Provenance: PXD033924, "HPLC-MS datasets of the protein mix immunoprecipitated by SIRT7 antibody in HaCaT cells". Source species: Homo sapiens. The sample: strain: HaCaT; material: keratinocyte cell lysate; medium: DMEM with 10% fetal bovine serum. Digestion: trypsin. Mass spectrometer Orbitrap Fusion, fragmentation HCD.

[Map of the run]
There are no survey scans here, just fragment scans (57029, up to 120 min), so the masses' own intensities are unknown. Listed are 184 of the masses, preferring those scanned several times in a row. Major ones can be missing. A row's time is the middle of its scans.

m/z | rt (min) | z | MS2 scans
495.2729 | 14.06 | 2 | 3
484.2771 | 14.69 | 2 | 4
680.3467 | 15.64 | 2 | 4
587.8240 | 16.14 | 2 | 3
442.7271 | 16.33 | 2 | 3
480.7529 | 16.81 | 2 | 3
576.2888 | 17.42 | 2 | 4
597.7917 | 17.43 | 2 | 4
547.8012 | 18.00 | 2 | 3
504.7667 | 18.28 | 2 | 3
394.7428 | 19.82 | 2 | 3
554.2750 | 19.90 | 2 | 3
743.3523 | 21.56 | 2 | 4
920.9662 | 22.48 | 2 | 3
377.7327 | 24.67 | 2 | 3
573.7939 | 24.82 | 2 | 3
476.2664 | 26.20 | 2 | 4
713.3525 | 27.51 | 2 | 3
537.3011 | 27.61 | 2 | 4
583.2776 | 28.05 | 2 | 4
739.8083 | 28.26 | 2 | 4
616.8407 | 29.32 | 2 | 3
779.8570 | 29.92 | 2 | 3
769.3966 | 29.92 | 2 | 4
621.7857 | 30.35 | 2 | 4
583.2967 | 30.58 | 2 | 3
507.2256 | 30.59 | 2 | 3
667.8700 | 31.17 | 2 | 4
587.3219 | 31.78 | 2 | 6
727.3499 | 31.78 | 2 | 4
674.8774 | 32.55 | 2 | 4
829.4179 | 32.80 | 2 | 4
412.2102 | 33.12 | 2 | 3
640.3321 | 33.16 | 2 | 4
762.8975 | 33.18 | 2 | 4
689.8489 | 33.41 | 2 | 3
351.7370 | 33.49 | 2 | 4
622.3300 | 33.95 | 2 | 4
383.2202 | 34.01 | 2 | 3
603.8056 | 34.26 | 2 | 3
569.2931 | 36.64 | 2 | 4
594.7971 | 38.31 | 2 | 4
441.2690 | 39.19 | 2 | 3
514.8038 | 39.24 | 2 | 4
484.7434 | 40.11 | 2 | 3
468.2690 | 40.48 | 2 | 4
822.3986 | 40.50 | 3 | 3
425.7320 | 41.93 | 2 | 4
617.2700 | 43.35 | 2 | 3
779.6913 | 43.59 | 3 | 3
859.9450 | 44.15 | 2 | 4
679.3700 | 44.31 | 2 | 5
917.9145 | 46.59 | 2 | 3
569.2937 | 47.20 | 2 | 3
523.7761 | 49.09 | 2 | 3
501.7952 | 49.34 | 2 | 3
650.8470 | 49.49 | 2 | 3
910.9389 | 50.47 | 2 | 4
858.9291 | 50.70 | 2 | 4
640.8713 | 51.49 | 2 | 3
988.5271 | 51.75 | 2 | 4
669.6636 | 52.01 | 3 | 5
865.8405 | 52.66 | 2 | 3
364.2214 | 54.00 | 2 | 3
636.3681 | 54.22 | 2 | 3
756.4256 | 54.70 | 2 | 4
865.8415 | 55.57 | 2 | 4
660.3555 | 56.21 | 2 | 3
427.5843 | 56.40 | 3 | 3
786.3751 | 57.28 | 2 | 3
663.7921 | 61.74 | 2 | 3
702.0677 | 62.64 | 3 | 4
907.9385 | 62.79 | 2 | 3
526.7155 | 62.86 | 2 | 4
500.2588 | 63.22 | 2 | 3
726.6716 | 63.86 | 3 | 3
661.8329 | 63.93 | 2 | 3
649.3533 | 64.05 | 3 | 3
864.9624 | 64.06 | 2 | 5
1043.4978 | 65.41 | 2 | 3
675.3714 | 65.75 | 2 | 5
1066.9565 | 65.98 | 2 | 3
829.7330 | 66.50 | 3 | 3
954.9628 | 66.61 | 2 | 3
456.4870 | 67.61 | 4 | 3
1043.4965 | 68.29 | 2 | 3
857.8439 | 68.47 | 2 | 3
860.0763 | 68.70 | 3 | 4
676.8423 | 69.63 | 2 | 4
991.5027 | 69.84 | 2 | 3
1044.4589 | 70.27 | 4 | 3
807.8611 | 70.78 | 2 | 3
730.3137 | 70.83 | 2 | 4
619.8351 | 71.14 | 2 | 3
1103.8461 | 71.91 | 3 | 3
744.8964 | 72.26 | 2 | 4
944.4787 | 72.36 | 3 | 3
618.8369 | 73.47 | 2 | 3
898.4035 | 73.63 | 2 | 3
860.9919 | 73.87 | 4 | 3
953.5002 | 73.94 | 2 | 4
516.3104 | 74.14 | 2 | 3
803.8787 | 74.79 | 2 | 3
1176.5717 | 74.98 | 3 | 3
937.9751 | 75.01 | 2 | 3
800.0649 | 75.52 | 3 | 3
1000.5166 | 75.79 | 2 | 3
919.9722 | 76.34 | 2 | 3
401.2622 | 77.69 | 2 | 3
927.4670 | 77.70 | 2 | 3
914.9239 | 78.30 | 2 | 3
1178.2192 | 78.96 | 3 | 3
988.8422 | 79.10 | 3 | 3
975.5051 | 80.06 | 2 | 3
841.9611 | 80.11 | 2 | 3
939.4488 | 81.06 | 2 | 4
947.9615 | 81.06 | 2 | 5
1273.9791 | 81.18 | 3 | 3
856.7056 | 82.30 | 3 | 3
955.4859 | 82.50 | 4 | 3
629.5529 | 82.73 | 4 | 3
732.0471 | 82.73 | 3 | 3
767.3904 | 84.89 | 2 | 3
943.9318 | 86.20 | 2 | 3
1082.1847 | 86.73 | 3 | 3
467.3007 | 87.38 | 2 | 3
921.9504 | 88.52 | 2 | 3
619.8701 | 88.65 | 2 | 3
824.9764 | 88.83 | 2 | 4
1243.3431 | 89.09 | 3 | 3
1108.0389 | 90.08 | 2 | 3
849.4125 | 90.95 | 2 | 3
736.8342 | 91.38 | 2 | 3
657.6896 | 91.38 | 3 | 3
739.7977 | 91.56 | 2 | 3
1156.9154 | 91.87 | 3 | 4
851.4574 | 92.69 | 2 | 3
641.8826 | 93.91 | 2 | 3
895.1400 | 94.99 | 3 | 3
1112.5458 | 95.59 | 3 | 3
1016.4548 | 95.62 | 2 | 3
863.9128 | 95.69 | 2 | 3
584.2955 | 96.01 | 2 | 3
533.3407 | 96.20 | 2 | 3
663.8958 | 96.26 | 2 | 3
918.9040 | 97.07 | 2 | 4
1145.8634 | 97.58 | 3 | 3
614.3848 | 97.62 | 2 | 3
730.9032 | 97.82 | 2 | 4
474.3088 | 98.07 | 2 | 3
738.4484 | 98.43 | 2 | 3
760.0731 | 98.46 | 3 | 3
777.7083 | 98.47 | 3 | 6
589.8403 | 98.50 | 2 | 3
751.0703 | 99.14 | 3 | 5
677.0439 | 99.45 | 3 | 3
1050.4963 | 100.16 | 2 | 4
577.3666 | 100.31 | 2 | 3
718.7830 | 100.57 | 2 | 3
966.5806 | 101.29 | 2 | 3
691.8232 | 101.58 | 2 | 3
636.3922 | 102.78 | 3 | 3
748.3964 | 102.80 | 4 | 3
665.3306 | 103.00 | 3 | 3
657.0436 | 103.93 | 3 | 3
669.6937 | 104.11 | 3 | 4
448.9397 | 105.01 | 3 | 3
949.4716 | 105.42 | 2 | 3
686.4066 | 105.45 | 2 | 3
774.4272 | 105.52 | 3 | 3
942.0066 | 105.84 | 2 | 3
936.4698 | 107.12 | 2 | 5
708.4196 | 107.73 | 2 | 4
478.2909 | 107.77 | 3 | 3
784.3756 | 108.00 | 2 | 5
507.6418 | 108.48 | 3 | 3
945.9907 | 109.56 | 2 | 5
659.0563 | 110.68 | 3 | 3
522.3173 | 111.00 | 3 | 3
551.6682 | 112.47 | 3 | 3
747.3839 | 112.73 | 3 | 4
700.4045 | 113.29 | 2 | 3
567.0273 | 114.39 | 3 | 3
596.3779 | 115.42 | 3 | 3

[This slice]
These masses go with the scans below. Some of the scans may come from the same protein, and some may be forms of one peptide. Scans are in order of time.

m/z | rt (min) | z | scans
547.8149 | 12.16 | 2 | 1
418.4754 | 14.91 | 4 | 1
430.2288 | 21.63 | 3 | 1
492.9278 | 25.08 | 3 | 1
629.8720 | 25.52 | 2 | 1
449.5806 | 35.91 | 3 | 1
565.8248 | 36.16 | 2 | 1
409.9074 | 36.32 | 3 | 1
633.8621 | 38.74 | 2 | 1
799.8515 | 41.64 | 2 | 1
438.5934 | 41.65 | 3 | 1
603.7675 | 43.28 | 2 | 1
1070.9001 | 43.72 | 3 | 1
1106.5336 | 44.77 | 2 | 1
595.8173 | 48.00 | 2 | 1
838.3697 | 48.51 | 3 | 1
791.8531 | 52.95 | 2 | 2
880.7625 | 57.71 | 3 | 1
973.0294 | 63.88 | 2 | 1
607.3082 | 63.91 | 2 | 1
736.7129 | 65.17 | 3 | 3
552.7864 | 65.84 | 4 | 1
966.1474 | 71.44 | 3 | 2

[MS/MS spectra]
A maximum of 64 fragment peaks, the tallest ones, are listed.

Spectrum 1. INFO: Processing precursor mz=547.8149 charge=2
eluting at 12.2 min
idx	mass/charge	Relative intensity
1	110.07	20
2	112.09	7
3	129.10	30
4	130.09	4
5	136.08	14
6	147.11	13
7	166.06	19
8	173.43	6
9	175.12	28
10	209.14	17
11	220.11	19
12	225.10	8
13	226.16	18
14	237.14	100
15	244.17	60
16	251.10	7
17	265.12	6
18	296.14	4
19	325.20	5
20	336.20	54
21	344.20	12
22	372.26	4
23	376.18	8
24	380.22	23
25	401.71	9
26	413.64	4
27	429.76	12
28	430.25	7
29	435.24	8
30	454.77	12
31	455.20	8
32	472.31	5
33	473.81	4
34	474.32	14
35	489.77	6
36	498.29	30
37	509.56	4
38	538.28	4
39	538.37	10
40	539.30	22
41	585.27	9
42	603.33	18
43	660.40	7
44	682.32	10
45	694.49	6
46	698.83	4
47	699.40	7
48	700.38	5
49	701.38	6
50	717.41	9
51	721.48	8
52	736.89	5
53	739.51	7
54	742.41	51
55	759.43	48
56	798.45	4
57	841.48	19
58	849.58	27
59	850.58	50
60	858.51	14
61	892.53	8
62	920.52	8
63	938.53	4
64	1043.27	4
Identified fragments: 237.14 [b_2] | 336.20 [b_3] | 742.41 [y_6-NH3] | 759.43 [y_6] | 498.29 [y_8(2+)] | 175.12 [y_1] | 380.22 [y_6(2+)] | 539.30 [prec-NH3(2+)] | 110.07 [H immonium] | 841.48 [y_7-NH3] | 209.14 [a_2] | 136.08 [Y immonium] | 858.51 [y_7] | 429.76 [y_7(2+)] | 920.52 [b_8] | 435.24 [y_3] | 112.09 [R-NH3 immonium] | 660.40 [b_6] | 489.77 [y_8-NH3(2+)] | 325.20 [internal PAR]
Shortlist:
- VHVPARPYR [0.98]
Source protein: Proliferation marker protein Ki-67 (MKI67, P46013)

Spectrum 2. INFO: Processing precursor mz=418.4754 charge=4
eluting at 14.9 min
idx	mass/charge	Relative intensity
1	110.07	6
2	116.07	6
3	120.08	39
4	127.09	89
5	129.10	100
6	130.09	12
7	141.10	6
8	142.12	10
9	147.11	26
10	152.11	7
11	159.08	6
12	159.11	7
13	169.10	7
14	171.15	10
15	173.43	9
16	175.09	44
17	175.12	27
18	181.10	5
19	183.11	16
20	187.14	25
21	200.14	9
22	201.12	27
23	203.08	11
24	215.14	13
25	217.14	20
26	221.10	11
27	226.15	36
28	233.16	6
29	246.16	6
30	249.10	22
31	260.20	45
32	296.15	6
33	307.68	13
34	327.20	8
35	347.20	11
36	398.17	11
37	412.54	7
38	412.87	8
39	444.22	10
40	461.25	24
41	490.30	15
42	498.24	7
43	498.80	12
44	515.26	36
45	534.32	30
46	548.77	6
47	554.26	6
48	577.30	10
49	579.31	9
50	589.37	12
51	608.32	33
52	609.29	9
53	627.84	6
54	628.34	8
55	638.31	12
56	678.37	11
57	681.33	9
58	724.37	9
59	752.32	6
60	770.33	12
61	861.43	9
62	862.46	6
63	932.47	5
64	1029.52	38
Identified fragments: 129.10 [y_1-H2O] | 260.20 [y_2] | 175.09 [a_2] | 1029.52 [y_10] | 515.26 [y_10(2+)] | 147.11 [y_1] | 307.68 [y_5-H2O(2+)] | 130.09 [y_1-NH3] | 203.08 [b_2] | 398.17 [internal PAGGD] | 678.37 [y_13(2+)] | 861.43 [y_8] | 579.31 [y_11(2+)] | 628.34 [y_12(2+)+i] | 327.20 [internal TPK] | 627.84 [y_12(2+)] | 932.47 [y_9]
Shortlist:
- AMLTPKPAGGDEKDIK [0.99]
Source protein: Proliferation marker protein Ki-67 (MKI67, P46013)

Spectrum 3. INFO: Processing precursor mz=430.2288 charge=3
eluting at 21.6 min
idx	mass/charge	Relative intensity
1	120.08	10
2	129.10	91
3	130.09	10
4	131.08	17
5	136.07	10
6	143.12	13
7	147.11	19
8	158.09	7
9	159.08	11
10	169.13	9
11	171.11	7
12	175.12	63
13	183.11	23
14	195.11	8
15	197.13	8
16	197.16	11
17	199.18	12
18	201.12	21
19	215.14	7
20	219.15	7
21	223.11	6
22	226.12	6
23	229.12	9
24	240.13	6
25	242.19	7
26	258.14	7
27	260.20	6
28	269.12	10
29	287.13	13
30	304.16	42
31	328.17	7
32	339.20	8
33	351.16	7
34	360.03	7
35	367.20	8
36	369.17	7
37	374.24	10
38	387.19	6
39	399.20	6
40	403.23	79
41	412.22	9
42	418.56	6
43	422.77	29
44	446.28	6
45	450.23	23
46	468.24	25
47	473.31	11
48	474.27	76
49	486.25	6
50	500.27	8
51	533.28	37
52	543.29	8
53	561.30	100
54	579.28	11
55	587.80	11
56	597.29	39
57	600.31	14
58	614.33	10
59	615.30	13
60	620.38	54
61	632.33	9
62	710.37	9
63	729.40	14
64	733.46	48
Identified fragments: 561.30 [y_5] | 403.23 [y_3] | 474.27 [y_4] | 175.12 [y_1] | 304.16 [y_2] | 597.29 [b_5-H2O] | 468.24 [b_4-H2O] | 201.12 [a_2] | 131.08 [internal SA-CO] | 287.13 [y_2-NH3] | 615.30 [b_5] | 143.12 [internal AV-CO] | 159.08 [internal SA] | 229.12 [b_2] | 710.37 [b_6-H2O] | 339.20 [b_3-H2O] | 500.27 [internal KEEL] | 543.29 [y_5-H2O] | 369.17 [internal KEE-H2O] | 258.14 [internal KE] | 158.09 [y_1-NH3] | 171.11 [internal AV] | 387.19 [internal KEE] | 240.13 [internal KE-H2O] | 399.20 [b_7-H2O(2+)] | 486.25 [b_4]
Shortlist:
- EVKEELSAVER [0.99]
Source protein: Proliferation marker protein Ki-67 (MKI67, P46013)

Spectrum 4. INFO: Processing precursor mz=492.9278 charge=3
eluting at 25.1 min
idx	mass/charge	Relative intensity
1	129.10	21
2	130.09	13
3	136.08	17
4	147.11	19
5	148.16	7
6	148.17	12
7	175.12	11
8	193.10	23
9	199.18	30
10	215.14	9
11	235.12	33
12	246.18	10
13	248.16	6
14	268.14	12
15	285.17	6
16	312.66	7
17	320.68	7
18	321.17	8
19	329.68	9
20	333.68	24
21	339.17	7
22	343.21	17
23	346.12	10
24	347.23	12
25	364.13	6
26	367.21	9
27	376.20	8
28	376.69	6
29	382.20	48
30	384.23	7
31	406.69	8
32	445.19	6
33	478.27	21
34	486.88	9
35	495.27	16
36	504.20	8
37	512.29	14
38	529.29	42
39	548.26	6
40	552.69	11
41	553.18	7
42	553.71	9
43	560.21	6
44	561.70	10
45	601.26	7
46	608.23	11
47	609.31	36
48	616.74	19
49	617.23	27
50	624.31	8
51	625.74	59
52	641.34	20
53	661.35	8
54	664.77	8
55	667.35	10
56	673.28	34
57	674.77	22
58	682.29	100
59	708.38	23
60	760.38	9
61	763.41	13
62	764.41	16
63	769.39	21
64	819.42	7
Identified fragments: 609.31 [y_5] | 708.38 [y_6] | 129.10 [y_1-H2O] | 478.27 [y_4] | 769.39 [b_6] | 641.34 [b_5] | 147.11 [y_1] | 495.27 [b_4-NH3] | 512.29 [b_4] | 130.09 [y_1-NH3] | 347.23 [y_3] | 268.14 [b_2-NH3] | 346.12 [internal MMT-H2O] | 246.18 [y_2] | 367.21 [b_3-NH3] | 321.17 [b_5(2+)] | 624.31 [b_5-NH3] | 376.20 [b_6-H2O(2+)] | 384.23 [b_3] | 312.66 [b_5-NH3(2+)] | 819.42 [y_7-NH3] | 376.69 [b_6-NH3(2+)] | 364.13 [internal MMT] | 285.17 [b_2]
Shortlist:
- QRVQEQVMMTVK [0.99]
Source protein: Plakophilin-1 (PKP1, Q13835)

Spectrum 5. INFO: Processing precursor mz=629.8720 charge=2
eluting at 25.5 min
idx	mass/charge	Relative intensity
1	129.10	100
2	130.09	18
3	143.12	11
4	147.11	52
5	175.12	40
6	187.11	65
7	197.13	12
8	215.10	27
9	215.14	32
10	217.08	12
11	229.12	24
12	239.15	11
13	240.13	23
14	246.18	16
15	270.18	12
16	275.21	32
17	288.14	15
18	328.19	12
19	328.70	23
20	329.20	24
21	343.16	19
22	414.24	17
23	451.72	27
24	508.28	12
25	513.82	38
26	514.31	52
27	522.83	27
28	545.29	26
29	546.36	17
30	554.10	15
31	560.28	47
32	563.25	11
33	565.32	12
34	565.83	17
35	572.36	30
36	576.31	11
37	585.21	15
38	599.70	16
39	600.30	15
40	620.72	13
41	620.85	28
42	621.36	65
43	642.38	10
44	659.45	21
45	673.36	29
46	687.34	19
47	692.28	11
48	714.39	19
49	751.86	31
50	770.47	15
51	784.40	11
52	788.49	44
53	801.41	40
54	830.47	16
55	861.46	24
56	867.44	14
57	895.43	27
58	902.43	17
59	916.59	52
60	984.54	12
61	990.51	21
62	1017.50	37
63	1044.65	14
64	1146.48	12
Identified fragments: 129.10 [y_1-H2O] | 187.11 [a_2] | 621.36 [prec-NH3(2+)] | 147.11 [y_1] | 514.31 [y_9-NH3(2+)] | 916.59 [y_8] | 788.49 [y_7] | 513.82 [y_9-H2O(2+)] | 275.21 [y_2] | 572.36 [y_10(2+)] | 522.83 [y_9(2+)] | 215.10 [b_2] | 659.45 [y_6] | 343.16 [b_3] | 130.09 [y_1-NH3] | 546.36 [y_5] | 770.47 [y_7-H2O] | 600.30 [b_5] | 1044.65 [y_9] | 984.54 [b_9]
Shortlist:
- DVQKELSALKK [0.99]
Source protein: Proliferation marker protein Ki-67 (MKI67, P46013)

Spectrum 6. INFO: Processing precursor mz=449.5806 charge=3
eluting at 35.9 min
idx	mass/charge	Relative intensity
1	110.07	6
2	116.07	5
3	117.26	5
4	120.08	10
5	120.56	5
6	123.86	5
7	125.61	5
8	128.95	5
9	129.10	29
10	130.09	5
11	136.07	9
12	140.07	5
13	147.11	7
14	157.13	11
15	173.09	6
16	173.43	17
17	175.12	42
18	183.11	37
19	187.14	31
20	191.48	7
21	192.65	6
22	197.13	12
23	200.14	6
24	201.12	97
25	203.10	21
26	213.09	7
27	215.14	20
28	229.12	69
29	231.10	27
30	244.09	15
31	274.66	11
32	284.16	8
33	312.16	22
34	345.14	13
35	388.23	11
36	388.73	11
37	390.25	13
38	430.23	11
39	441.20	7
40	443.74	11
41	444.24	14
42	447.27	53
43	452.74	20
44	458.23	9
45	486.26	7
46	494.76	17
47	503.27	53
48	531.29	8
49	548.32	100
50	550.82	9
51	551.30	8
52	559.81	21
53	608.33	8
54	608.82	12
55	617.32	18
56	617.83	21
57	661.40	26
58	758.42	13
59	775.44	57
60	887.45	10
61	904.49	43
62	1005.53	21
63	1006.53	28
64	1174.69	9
Identified fragments: 548.32 [y_5] | 201.12 [a_2] | 229.12 [b_2] | 775.44 [y_7] | 447.27 [y_4] | 503.27 [y_9(2+)] | 904.49 [y_8] | 175.12 [y_1] | 187.14 [internal LT-CO] | 231.10 [internal TE] | 661.40 [y_6] | 1005.53 [y_9] | 203.10 [internal TE-CO] | 559.81 [y_10(2+)] | 617.83 [y_11(2+)+i] | 215.14 [internal LT] | 452.74 [y_8(2+)] | 617.32 [y_11(2+)] | 494.76 [y_9-NH3(2+)] | 244.09 [internal EN] | 390.25 [y_3] | 758.42 [y_7-NH3] | 345.14 [internal TEN] | 197.13 [internal LT-H2O] | 608.82 [y_11-NH3(2+)] | 430.23 [y_4-NH3] | 443.74 [y_8-H2O(2+)] | 388.23 [y_7(2+)] | 274.66 [y_5(2+)] | 887.45 [y_8-NH3] | 458.23 [internal LTEN] | 531.29 [y_5-NH3] | 551.30 [y_10-NH3(2+)] | 608.33 [y_11-H2O(2+)] | 213.09 [internal TE-H2O]
Shortlist:
- LDLTENLTGSKR [0.99]
Source protein: Proliferation marker protein Ki-67 (MKI67, P46013)

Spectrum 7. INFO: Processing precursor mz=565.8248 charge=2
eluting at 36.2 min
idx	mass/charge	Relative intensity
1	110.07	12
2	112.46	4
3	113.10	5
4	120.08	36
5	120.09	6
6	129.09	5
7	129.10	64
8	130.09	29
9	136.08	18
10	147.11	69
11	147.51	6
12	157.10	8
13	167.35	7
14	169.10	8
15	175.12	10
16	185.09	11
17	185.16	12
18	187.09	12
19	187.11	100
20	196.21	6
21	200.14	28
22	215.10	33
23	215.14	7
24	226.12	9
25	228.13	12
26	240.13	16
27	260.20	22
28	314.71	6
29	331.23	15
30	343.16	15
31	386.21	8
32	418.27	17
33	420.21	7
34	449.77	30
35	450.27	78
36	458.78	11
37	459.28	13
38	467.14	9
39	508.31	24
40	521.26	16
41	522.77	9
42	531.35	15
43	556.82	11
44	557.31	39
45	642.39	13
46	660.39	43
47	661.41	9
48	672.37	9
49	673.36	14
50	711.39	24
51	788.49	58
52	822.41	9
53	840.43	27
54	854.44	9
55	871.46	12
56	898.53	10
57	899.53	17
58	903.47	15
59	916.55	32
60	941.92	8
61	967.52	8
Relative to scan 5, this peptide measures about 128.09 Da lighter. The peaks in common include scan 5's b_2, b_3 and y_1. Shifted by that mass: scan 5's y_5 to 418.27 (y_4 here), y_6 to 531.35 (y_5 here), y_7 to 660.39 (y_6 here), y_8 to 788.49 (y_7 here), y_9 to 916.55 (y_8 here).
Identified fragments: 187.11 [a_2] | 450.27 [y_8-NH3(2+)] | 147.11 [y_1] | 129.10 [y_1-H2O] | 788.49 [y_7] | 660.39 [y_6] | 557.31 [prec-NH3(2+)] | 215.10 [b_2] | 916.55 [y_8] | 449.77 [y_8-H2O(2+)] | 130.09 [y_1-NH3] | 200.14 [internal VQ-CO] | 508.31 [y_9(2+)] | 260.20 [y_2] | 899.53 [y_8-NH3] | 418.27 [y_4] | 343.16 [b_3] | 531.35 [y_5] | 331.23 [y_3] | 642.39 [y_6-H2O] | 228.13 [internal VQ] | 871.46 [b_8] | 556.82 [prec-H2O(2+)] | 458.78 [y_8(2+)] | 898.53 [y_8-H2O]
Shortlist:
- DVQKELSALK [0.99]
Source protein: Proliferation marker protein Ki-67 (MKI67, P46013)

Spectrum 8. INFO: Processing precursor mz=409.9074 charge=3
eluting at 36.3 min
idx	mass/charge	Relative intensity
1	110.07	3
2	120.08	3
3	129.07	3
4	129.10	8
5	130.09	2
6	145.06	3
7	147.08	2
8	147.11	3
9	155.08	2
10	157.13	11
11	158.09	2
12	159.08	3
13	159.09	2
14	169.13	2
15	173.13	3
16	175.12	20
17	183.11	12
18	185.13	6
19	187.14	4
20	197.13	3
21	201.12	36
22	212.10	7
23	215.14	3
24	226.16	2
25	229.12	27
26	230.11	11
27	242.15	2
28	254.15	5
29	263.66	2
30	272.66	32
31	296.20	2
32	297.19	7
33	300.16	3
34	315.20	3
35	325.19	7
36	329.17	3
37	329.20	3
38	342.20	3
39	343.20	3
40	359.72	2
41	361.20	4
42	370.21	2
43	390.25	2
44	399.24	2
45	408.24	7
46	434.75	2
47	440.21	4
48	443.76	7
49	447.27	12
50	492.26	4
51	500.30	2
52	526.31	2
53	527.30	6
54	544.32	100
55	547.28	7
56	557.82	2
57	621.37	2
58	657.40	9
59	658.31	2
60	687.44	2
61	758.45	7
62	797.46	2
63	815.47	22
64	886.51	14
Identified fragments: 544.32 [y_5] | 201.12 [a_2] | 272.66 [y_5(2+)] | 229.12 [b_2] | 815.47 [y_8] | 175.12 [y_1] | 886.51 [y_9] | 447.27 [y_4] | 230.11 [internal AGT] | 157.13 [internal LA-CO] | 657.40 [y_6] | 758.45 [y_7] | 212.10 [internal AGT-H2O] | 443.76 [y_9(2+)] | 408.24 [y_8(2+)] | 185.13 [internal LA] | 527.30 [b_11(2+)] | 187.14 [internal TL-CO] | 329.20 [y_6(2+)] | 300.16 [internal DLA] | 197.13 [internal TL-H2O] | 343.20 [internal LAGT] | 342.20 [b_3] | 159.08 [internal GT] | 145.06 [internal GS] | 215.14 [internal TL] | 129.07 [internal AG] | 526.31 [y_5-H2O] | 500.30 [y_10(2+)] | 434.75 [y_9-H2O(2+)] | 399.24 [y_8-H2O(2+)] | 557.82 [y_11(2+)] | 158.09 [y_1-NH3] | 797.46 [y_8-H2O] | 242.15 [internal LAG] | 263.66 [y_5-H2O(2+)] | 370.21 [internal PGSK] | 155.08 [internal PG] | 390.25 [y_3]
Shortlist:
- LDLAGTLPGSKR [0.99]
Source protein: Proliferation marker protein Ki-67 (MKI67, P46013)

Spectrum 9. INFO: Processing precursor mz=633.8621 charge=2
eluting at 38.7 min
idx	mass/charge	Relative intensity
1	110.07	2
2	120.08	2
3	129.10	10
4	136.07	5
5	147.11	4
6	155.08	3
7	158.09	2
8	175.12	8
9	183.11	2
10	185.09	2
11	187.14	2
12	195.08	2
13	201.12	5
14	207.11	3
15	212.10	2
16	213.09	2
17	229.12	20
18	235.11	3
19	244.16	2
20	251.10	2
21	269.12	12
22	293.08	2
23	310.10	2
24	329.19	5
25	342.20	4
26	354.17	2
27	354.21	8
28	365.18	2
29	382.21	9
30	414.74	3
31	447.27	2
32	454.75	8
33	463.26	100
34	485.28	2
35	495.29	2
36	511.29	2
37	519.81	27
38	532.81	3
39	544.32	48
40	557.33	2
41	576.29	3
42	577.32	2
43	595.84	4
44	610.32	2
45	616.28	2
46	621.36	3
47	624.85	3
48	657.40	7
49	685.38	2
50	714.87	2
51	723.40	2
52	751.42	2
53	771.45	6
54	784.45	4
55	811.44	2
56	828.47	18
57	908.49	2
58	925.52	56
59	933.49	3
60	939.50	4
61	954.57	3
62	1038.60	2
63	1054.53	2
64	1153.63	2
Identified fragments: 463.26 [y_9(2+)] | 925.52 [y_9] | 544.32 [y_5] | 519.81 [y_10(2+)] | 229.12 [b_2] | 828.47 [y_8] | 269.12 [internal PGN] | 382.21 [internal LPGN] | 175.12 [y_1] | 454.75 [y_9-NH3(2+)] | 657.40 [y_6] | 771.45 [y_7] | 201.12 [a_2] | 342.20 [b_3] | 414.74 [y_8(2+)] | 155.08 [internal PG] | 447.27 [y_4] | 908.49 [y_9-NH3] | 511.29 [y_10-NH3(2+)] | 811.44 [y_8-NH3] | 1038.60 [y_10] | 158.09 [y_1-NH3] | 723.40 [b_7] | 577.32 [y_11(2+)] | 1153.63 [y_11] | 610.32 [b_6]
Shortlist:
- LDLPGNLPGSKR [0.99]
Source protein: Proliferation marker protein Ki-67 (MKI67, P46013)

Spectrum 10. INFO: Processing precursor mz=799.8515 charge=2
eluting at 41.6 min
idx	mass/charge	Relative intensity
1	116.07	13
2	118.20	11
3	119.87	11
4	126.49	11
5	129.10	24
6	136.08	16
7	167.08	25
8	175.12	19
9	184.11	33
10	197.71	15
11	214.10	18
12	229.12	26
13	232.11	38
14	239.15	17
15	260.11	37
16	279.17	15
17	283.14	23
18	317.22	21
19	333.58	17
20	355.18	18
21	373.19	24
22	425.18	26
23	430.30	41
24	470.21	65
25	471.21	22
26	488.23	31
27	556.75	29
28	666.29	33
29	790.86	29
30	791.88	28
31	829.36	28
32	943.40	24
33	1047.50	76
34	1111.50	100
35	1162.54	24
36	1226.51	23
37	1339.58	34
Identified fragments: 1111.50 [y_10] | 470.21 [b_4-H2O] | 232.11 [a_2] | 260.11 [b_2] | 1339.58 [y_12] | 666.29 [y_6] | 790.86 [prec-H2O(2+)] | 829.36 [y_7] | 229.12 [internal LD] | 943.40 [y_8] | 373.19 [b_3] | 283.14 [internal PAN] | 1226.51 [y_11] | 175.12 [y_1] | 355.18 [b_3-H2O] | 136.08 [Y immonium]
Shortlist:
- QMLDPANYGTGM[Oxidation]ER [0.99]
Source protein: Proliferation marker protein Ki-67 (MKI67, P46013)

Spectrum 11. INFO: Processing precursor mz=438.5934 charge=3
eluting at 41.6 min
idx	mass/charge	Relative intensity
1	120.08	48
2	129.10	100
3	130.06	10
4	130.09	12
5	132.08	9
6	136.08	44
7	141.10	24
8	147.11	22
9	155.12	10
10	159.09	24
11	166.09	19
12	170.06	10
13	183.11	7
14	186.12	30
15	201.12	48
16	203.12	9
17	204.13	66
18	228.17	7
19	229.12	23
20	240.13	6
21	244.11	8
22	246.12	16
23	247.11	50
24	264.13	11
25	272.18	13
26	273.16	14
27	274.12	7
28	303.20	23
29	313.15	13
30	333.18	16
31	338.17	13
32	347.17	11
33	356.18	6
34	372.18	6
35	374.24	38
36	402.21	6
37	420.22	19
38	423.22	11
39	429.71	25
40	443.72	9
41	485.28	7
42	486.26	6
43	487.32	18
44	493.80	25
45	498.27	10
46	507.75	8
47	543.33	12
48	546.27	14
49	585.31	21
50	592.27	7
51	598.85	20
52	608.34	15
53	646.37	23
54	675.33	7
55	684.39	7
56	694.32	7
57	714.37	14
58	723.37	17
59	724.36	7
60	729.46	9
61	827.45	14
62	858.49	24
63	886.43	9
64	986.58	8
Identified fragments: 129.10 [y_1-H2O] | 204.13 [y_2] | 201.12 [a_2] | 374.24 [y_4] | 186.12 [y_2-H2O] | 493.80 [y_9(2+)] | 858.49 [y_8] | 229.12 [b_2] | 303.20 [y_3] | 147.11 [y_1] | 598.85 [y_11-H2O(2+)] | 487.32 [y_5] | 714.37 [b_6] | 827.45 [b_7] | 543.33 [y_10(2+)] | 130.09 [y_1-NH3] | 485.28 [y_9-NH3(2+)] | 486.26 [internal EVKE] | 372.18 [internal EEL]
Shortlist:
- VEVKEELLAVGK [0.99]
Source protein: Proliferation marker protein Ki-67 (MKI67, P46013)

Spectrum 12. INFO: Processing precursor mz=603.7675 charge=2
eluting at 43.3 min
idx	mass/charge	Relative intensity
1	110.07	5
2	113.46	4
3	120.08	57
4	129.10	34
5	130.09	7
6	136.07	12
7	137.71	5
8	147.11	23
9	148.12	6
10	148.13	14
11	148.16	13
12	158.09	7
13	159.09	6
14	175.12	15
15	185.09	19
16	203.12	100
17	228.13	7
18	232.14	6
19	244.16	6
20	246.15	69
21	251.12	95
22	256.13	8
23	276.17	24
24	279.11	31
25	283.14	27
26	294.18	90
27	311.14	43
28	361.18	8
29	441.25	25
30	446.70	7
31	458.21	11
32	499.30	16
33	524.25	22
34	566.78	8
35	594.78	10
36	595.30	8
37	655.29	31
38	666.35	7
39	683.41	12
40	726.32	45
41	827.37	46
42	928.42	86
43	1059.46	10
Identified fragments: 251.12 [a_2] | 928.42 [y_8] | 246.15 [y_2] | 120.08 [F immonium] | 827.37 [y_7] | 726.32 [y_6] | 279.11 [b_2] | 655.29 [y_5] | 524.25 [y_4] | 175.12 [y_1] | 136.07 [Y immonium] | 1059.46 [y_9] | 361.18 [y_3] | 158.09 [y_1-NH3]
Shortlist:
- FMTTAMYDAR [0.99]
Source protein: Regulator of nonsense transcripts 1 (UPF1, Q92900)

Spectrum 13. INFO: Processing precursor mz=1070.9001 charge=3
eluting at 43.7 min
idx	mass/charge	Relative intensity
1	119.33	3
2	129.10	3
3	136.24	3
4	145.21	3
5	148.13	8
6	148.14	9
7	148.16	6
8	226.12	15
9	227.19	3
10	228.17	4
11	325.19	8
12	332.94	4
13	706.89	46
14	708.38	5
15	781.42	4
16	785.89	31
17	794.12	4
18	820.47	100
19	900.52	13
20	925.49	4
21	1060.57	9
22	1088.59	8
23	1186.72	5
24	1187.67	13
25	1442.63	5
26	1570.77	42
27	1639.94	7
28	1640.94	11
Identified fragments: -
Shortlist: not identified

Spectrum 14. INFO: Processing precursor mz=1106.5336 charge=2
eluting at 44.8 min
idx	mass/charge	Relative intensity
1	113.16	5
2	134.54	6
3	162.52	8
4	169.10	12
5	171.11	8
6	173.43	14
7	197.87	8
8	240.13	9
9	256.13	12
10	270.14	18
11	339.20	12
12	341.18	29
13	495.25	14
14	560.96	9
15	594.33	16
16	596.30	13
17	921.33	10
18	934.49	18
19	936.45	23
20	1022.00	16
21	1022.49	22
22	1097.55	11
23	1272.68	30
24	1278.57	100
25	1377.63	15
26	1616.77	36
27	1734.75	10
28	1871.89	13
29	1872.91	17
Identified fragments: 1278.57 [y_13] | 1616.77 [y_17] | 341.18 [b_4] | 936.45 [y_20(2+)] | 270.14 [b_3] | 934.49 [b_11] | 1377.63 [y_14] | 495.25 [internal PAAPAS] | 1871.89 [y_20] | 596.30 [b_7] | 169.10 [internal PA] | 339.20 [internal PAAV] | 256.13 [internal PAS] | 240.13 [internal PAA] | 171.11 [a_2]
Shortlist:
- TPAAPASPAAVPSEGSGGSTTGWR [0.60]
Source protein: Major centromere autoantigen B (CENPB, P07199), if the peptide is right

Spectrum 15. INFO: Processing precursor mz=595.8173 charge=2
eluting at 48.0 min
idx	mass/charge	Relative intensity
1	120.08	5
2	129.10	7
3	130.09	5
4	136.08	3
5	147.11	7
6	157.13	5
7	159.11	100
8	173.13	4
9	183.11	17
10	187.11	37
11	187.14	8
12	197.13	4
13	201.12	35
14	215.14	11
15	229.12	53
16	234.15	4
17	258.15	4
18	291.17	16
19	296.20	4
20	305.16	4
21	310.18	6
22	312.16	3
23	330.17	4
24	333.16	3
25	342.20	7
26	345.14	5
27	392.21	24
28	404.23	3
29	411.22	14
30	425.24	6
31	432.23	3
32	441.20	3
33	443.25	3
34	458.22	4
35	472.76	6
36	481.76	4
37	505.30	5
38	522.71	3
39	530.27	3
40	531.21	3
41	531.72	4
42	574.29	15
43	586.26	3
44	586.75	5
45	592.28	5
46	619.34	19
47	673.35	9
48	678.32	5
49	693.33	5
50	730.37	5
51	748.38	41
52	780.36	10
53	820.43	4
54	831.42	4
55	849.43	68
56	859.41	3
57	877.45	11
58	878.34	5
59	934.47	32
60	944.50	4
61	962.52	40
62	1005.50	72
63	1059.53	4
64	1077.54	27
Against scan 6, the neutral mass is about 156.10 Da lighter. The peaks in common include scan 6's b_2. Moved by the same mass: that scan's y_3 to 234.15 (y_2 here), y_4 to 291.17 (y_3 here), y_5 to 392.21 (y_4 here), y_6 to 505.30 (y_5 here), y_7 to 619.34 (y_6 here).
Identified fragments: 849.43 [y_8] | 229.12 [b_2] | 748.38 [y_7] | 962.52 [y_9] | 201.12 [a_2] | 1077.54 [y_10] | 392.21 [y_4] | 619.34 [y_6] | 291.17 [y_3] | 215.14 [internal LT] | 187.14 [internal LT-CO] | 147.11 [y_1] | 129.10 [y_1-H2O] | 342.20 [b_3] | 425.24 [b_4-H2O] | 472.76 [y_9-H2O(2+)] | 310.18 [y_6(2+)] | 505.30 [y_5] | 345.14 [internal TEN] | 730.37 [y_7-H2O] | 130.09 [y_1-NH3] | 944.50 [y_9-H2O] | 831.42 [y_8-H2O] | 330.17 [internal DLT] | 1059.53 [y_10-H2O] | 458.22 [internal LTEN] | 481.76 [y_9(2+)] | 234.15 [y_2] | 197.13 [internal LT-H2O] | 443.25 [b_4] | 530.27 [y_10-H2O(2+)] | 312.16 [internal DLT-H2O]
Shortlist:
- LDLTENLTGSK [0.99]
Source protein: Proliferation marker protein Ki-67 (MKI67, P46013)

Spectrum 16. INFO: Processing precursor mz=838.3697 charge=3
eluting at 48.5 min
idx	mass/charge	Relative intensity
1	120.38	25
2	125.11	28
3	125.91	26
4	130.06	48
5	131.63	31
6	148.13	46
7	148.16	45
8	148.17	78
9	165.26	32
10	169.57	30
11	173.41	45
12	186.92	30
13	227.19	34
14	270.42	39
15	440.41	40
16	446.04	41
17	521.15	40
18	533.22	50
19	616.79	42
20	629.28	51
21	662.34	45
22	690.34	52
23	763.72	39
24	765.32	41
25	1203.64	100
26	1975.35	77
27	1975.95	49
Identified fragments: -
Shortlist: no reliable match

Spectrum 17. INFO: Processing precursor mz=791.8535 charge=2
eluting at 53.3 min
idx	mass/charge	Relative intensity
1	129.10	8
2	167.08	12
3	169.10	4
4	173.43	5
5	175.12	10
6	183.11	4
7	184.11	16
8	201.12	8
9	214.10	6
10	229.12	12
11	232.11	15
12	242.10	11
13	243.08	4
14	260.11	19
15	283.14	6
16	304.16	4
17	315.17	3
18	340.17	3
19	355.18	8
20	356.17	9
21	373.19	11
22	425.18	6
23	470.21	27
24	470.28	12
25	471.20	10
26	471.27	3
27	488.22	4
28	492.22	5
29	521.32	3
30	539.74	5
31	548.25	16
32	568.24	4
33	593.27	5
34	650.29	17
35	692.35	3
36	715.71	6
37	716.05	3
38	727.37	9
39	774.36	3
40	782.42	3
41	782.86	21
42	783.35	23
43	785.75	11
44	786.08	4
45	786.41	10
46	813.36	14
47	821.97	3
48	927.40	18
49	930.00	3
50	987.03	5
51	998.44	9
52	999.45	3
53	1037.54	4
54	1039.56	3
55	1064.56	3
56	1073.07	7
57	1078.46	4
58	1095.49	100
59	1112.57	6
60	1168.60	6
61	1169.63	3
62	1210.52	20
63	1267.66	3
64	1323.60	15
Against scan 10, this peptide measures about 16.00 Da lighter. Shared peaks include scan 10's b_2, b_3 and y_1. Shifted by that mass: that scan's y_6 to 650.29, y_7 to 813.36, y_8 to 927.40, y_10 to 1095.49, y_11 to 1210.52.
Identified fragments: 1095.49 [y_10] | 470.21 [b_4-H2O] | 1210.52 [y_11] | 260.11 [b_2] | 927.40 [y_8] | 650.29 [y_6] | 548.25 [y_10(2+)] | 232.11 [a_2] | 1323.60 [y_12] | 813.36 [y_7] | 229.12 [internal LD] | 242.10 [b_2-H2O] | 373.19 [b_3] | 175.12 [y_1] | 356.17 [b_3-NH3] | 998.44 [y_9] | 201.12 [internal LD-CO] | 355.18 [b_3-H2O] | 283.14 [internal PAN] | 539.74 [y_10-NH3(2+)] | 593.27 [y_5] | 492.22 [y_4] | 1078.46 [y_10-NH3] | 243.08 [b_2-NH3] | 488.22 [b_4] | 568.24 [b_5-NH3] | 169.10 [internal PA] | 304.16 [y_2]
Shortlist:
- QMLDPANYGTGMER [0.99]
Source protein: Proliferation marker protein Ki-67 (MKI67, P46013)

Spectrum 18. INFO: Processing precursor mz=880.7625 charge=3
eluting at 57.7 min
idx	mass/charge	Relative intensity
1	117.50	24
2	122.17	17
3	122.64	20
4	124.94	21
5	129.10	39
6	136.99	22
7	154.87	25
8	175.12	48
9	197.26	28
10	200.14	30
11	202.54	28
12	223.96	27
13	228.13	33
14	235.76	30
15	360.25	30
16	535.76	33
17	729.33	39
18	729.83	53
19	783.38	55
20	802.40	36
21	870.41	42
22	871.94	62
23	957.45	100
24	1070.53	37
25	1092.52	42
Identified fragments: 957.45 [y_8] | 783.38 [y_6] | 729.83 [b_14(2+)+i] | 175.12 [y_1] | 870.41 [y_7] | 729.33 [b_14(2+)] | 1070.53 [y_9] | 535.76 [y_9(2+)]
Shortlist:
- LLTSHTGNTSNSEDILSSAC[+71.0371]YTVR [0.90]
Source protein: Plakophilin-1 (PKP1, Q13835)

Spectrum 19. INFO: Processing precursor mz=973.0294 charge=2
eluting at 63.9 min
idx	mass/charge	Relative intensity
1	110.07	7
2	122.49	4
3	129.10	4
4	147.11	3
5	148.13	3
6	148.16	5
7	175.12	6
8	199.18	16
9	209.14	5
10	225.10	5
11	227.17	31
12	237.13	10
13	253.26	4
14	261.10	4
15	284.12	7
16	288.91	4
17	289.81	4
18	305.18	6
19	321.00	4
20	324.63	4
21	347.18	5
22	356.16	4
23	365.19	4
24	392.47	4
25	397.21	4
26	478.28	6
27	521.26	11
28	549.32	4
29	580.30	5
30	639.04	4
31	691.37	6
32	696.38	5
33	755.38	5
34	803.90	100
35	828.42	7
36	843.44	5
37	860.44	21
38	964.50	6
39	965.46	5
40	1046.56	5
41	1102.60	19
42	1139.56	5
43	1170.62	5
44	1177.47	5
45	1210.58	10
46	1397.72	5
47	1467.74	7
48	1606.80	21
Identified fragments: 1102.60 [y_10] | 237.13 [b_2] | 110.07 [H immonium] | 964.50 [prec-NH3(2+)] | 478.28 [b_4] | 175.12 [y_1] | 843.44 [b_7] | 696.38 [b_6] | 347.18 [b_3-H2O] | 209.14 [a_2] | 549.32 [b_5] | 365.19 [b_3]
Shortlist:
- HVQLAFFPPGTVHPLER [0.90]
Source protein: Major centromere autoantigen B (CENPB, P07199)

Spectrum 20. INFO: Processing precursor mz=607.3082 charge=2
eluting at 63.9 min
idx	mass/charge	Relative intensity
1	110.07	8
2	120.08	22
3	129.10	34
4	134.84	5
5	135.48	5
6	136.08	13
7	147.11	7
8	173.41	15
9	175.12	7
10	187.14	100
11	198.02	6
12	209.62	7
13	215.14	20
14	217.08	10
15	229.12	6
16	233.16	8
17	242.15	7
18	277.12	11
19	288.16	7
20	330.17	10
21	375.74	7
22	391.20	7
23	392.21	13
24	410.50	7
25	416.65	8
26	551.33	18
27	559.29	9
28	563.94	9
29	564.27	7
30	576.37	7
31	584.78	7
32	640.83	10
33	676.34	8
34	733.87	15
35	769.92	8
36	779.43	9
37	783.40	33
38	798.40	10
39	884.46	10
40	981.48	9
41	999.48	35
Identified fragments: 187.14 [a_2] | 999.48 [y_9] | 129.10 [y_1-H2O] | 783.40 [y_7] | 120.08 [F immonium] | 215.14 [b_2] | 392.21 [y_4] | 217.08 [internal DT] | 884.46 [y_8] | 330.17 [b_3] | 981.48 [y_9-H2O] | 147.11 [y_1] | 229.12 [internal LD]
Shortlist:
- TLDTPFFSTGK [0.99]
Source protein: Centromere protein C (CENPC, Q03188)

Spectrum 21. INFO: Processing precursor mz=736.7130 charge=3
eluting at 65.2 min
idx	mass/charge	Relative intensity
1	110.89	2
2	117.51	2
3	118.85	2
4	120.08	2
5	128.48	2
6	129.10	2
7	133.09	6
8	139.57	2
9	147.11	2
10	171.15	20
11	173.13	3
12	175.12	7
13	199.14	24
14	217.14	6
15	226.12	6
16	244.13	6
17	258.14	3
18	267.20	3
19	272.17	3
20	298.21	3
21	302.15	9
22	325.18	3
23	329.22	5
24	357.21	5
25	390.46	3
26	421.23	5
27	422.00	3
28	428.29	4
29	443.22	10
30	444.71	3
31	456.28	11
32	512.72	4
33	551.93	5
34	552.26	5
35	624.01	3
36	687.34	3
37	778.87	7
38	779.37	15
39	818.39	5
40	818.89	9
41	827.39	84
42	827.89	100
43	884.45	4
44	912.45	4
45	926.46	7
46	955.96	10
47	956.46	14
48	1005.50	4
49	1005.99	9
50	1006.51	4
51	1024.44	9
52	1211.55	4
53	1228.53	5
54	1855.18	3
Identified fragments: 827.89 [y_14(2+)+i] | 827.39 [y_14(2+)] | 199.14 [b_2] | 171.15 [a_2] | 956.46 [y_17(2+)+i] | 955.96 [y_17(2+)] | 443.22 [y_3] | 818.89 [y_14-NH3(2+)] | 778.87 [y_13(2+)] | 175.12 [y_1] | 226.12 [internal VSG-H2O] | 244.13 [internal VSG] | 357.21 [internal DLK] | 818.39 [y_14-H2O(2+)] | 1211.55 [y_9-NH3] | 912.45 [y_16(2+)] | 1005.50 [y_18(2+)] | 298.21 [b_3]
Shortlist:
- VVVSGLPPSGSWQDLKDHMR [0.90]
Source protein: Serine/arginine-rich splicing factor 1 (SRSF1, Q07955)

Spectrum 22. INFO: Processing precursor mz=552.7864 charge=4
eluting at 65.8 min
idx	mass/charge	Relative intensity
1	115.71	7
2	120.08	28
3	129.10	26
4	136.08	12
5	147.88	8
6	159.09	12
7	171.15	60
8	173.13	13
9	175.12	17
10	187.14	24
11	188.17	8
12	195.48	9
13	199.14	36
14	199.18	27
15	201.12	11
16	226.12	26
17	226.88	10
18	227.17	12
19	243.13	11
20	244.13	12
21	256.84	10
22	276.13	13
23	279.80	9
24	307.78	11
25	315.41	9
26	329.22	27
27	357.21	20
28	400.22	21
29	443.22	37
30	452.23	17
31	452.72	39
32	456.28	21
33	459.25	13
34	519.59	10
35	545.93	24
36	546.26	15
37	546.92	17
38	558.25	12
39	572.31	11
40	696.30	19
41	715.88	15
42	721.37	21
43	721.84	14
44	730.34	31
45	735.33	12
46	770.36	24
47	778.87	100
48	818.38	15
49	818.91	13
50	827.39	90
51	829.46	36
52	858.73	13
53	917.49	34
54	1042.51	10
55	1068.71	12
The same neutral mass as scan 21, in a different charge state. The peaks in common include scan 21's b_2, y_1, y_3, y_13(2+) and y_14(2+).
Identified fragments: 778.87 [y_13(2+)] | 827.39 [y_14(2+)] | 171.15 [a_2] | 443.22 [y_3] | 199.14 [b_2] | 730.34 [y_12(2+)] | 226.12 [internal VSG-H2O] | 770.36 [y_13-NH3(2+)] | 400.22 [y_6(2+)] | 357.21 [internal DLK] | 175.12 [y_1] | 818.38 [y_14-H2O(2+)] | 558.25 [y_4] | 244.13 [internal VSG] | 159.09 [W immonium] | 1042.51 [y_8]
Shortlist:
- VVVSGLPPSGSWQDLKDHMR [0.90]
Source protein: Serine/arginine-rich splicing factor 1 (SRSF1, Q07955)

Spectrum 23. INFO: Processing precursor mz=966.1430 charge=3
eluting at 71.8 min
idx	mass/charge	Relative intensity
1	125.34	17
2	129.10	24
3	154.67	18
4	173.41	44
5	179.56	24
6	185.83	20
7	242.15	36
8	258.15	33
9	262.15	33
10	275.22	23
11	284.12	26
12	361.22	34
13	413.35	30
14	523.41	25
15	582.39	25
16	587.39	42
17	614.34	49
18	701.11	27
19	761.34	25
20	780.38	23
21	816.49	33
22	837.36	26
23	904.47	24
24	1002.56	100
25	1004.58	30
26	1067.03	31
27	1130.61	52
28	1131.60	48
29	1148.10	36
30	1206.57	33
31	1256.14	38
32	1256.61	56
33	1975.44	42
Identified fragments: 1002.56 [y_9] | 1130.61 [y_10] | 587.39 [y_5] | 1148.10 [y_21(2+)] | 361.22 [y_3] | 262.15 [y_2] | 816.49 [y_7] | 258.15 [b_3]
Shortlist:
- SGLQTDYATEKESADGLQGETQLLVSR [0.90]
Source protein: Proliferation marker protein Ki-67 (MKI67, P46013)

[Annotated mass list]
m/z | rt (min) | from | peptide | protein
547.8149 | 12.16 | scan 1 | VHVPARPYR | MKI67
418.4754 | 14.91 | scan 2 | AMLTPKPAGGDEKDIK | MKI67
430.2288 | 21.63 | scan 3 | EVKEELSAVER | MKI67
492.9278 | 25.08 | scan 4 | QRVQEQVMMTVK | PKP1
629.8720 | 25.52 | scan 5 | DVQKELSALKK | MKI67
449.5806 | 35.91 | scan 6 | LDLTENLTGSKR | MKI67
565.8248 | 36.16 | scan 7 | DVQKELSALK | MKI67
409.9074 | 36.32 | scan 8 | LDLAGTLPGSKR | MKI67
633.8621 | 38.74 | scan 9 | LDLPGNLPGSKR | MKI67
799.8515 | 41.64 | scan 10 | QMLDPANYGTGM[Oxidation]ER | MKI67
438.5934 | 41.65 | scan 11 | VEVKEELLAVGK | MKI67
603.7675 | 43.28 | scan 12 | FMTTAMYDAR | UPF1
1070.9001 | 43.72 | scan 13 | no label | -
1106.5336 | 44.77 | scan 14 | TPAAPASPAAVPSEGSGGSTTGWR (uncertain) | CENPB, if the peptide is right
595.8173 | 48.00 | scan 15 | LDLTENLTGSK | MKI67
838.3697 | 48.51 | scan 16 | no label | -
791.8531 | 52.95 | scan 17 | QMLDPANYGTGMER | MKI67
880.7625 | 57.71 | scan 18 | LLTSHTGNTSNSEDILSSAC[+71.0371]YTVR | PKP1
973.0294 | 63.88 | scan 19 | HVQLAFFPPGTVHPLER | CENPB
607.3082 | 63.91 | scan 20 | TLDTPFFSTGK | CENPC
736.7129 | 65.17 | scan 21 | VVVSGLPPSGSWQDLKDHMR | SRSF1
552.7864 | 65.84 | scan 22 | VVVSGLPPSGSWQDLKDHMR | SRSF1
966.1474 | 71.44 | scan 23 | SGLQTDYATEKESADGLQGETQLLVSR | MKI67

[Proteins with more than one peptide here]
- Scans 1, 2, 3, 5, 6, 7, 8, 9, 10, 11, 15, 17 and 23: 12 peptides of Proliferation marker protein Ki-67 (MKI67, P46013). These scans cover residues 264-290, 727-735, 1173-1188, 1198-1209, 1320-1331, 1399-1409, 2048-2061, 2290-2301, 2611-2621 and 2849-2860 of its 3256 residues.
- Scans 4 and 18: 2 peptides of Plakophilin-1 (PKP1, Q13835). These scans cover residues 39-50 and 643-666 of its 747 residues.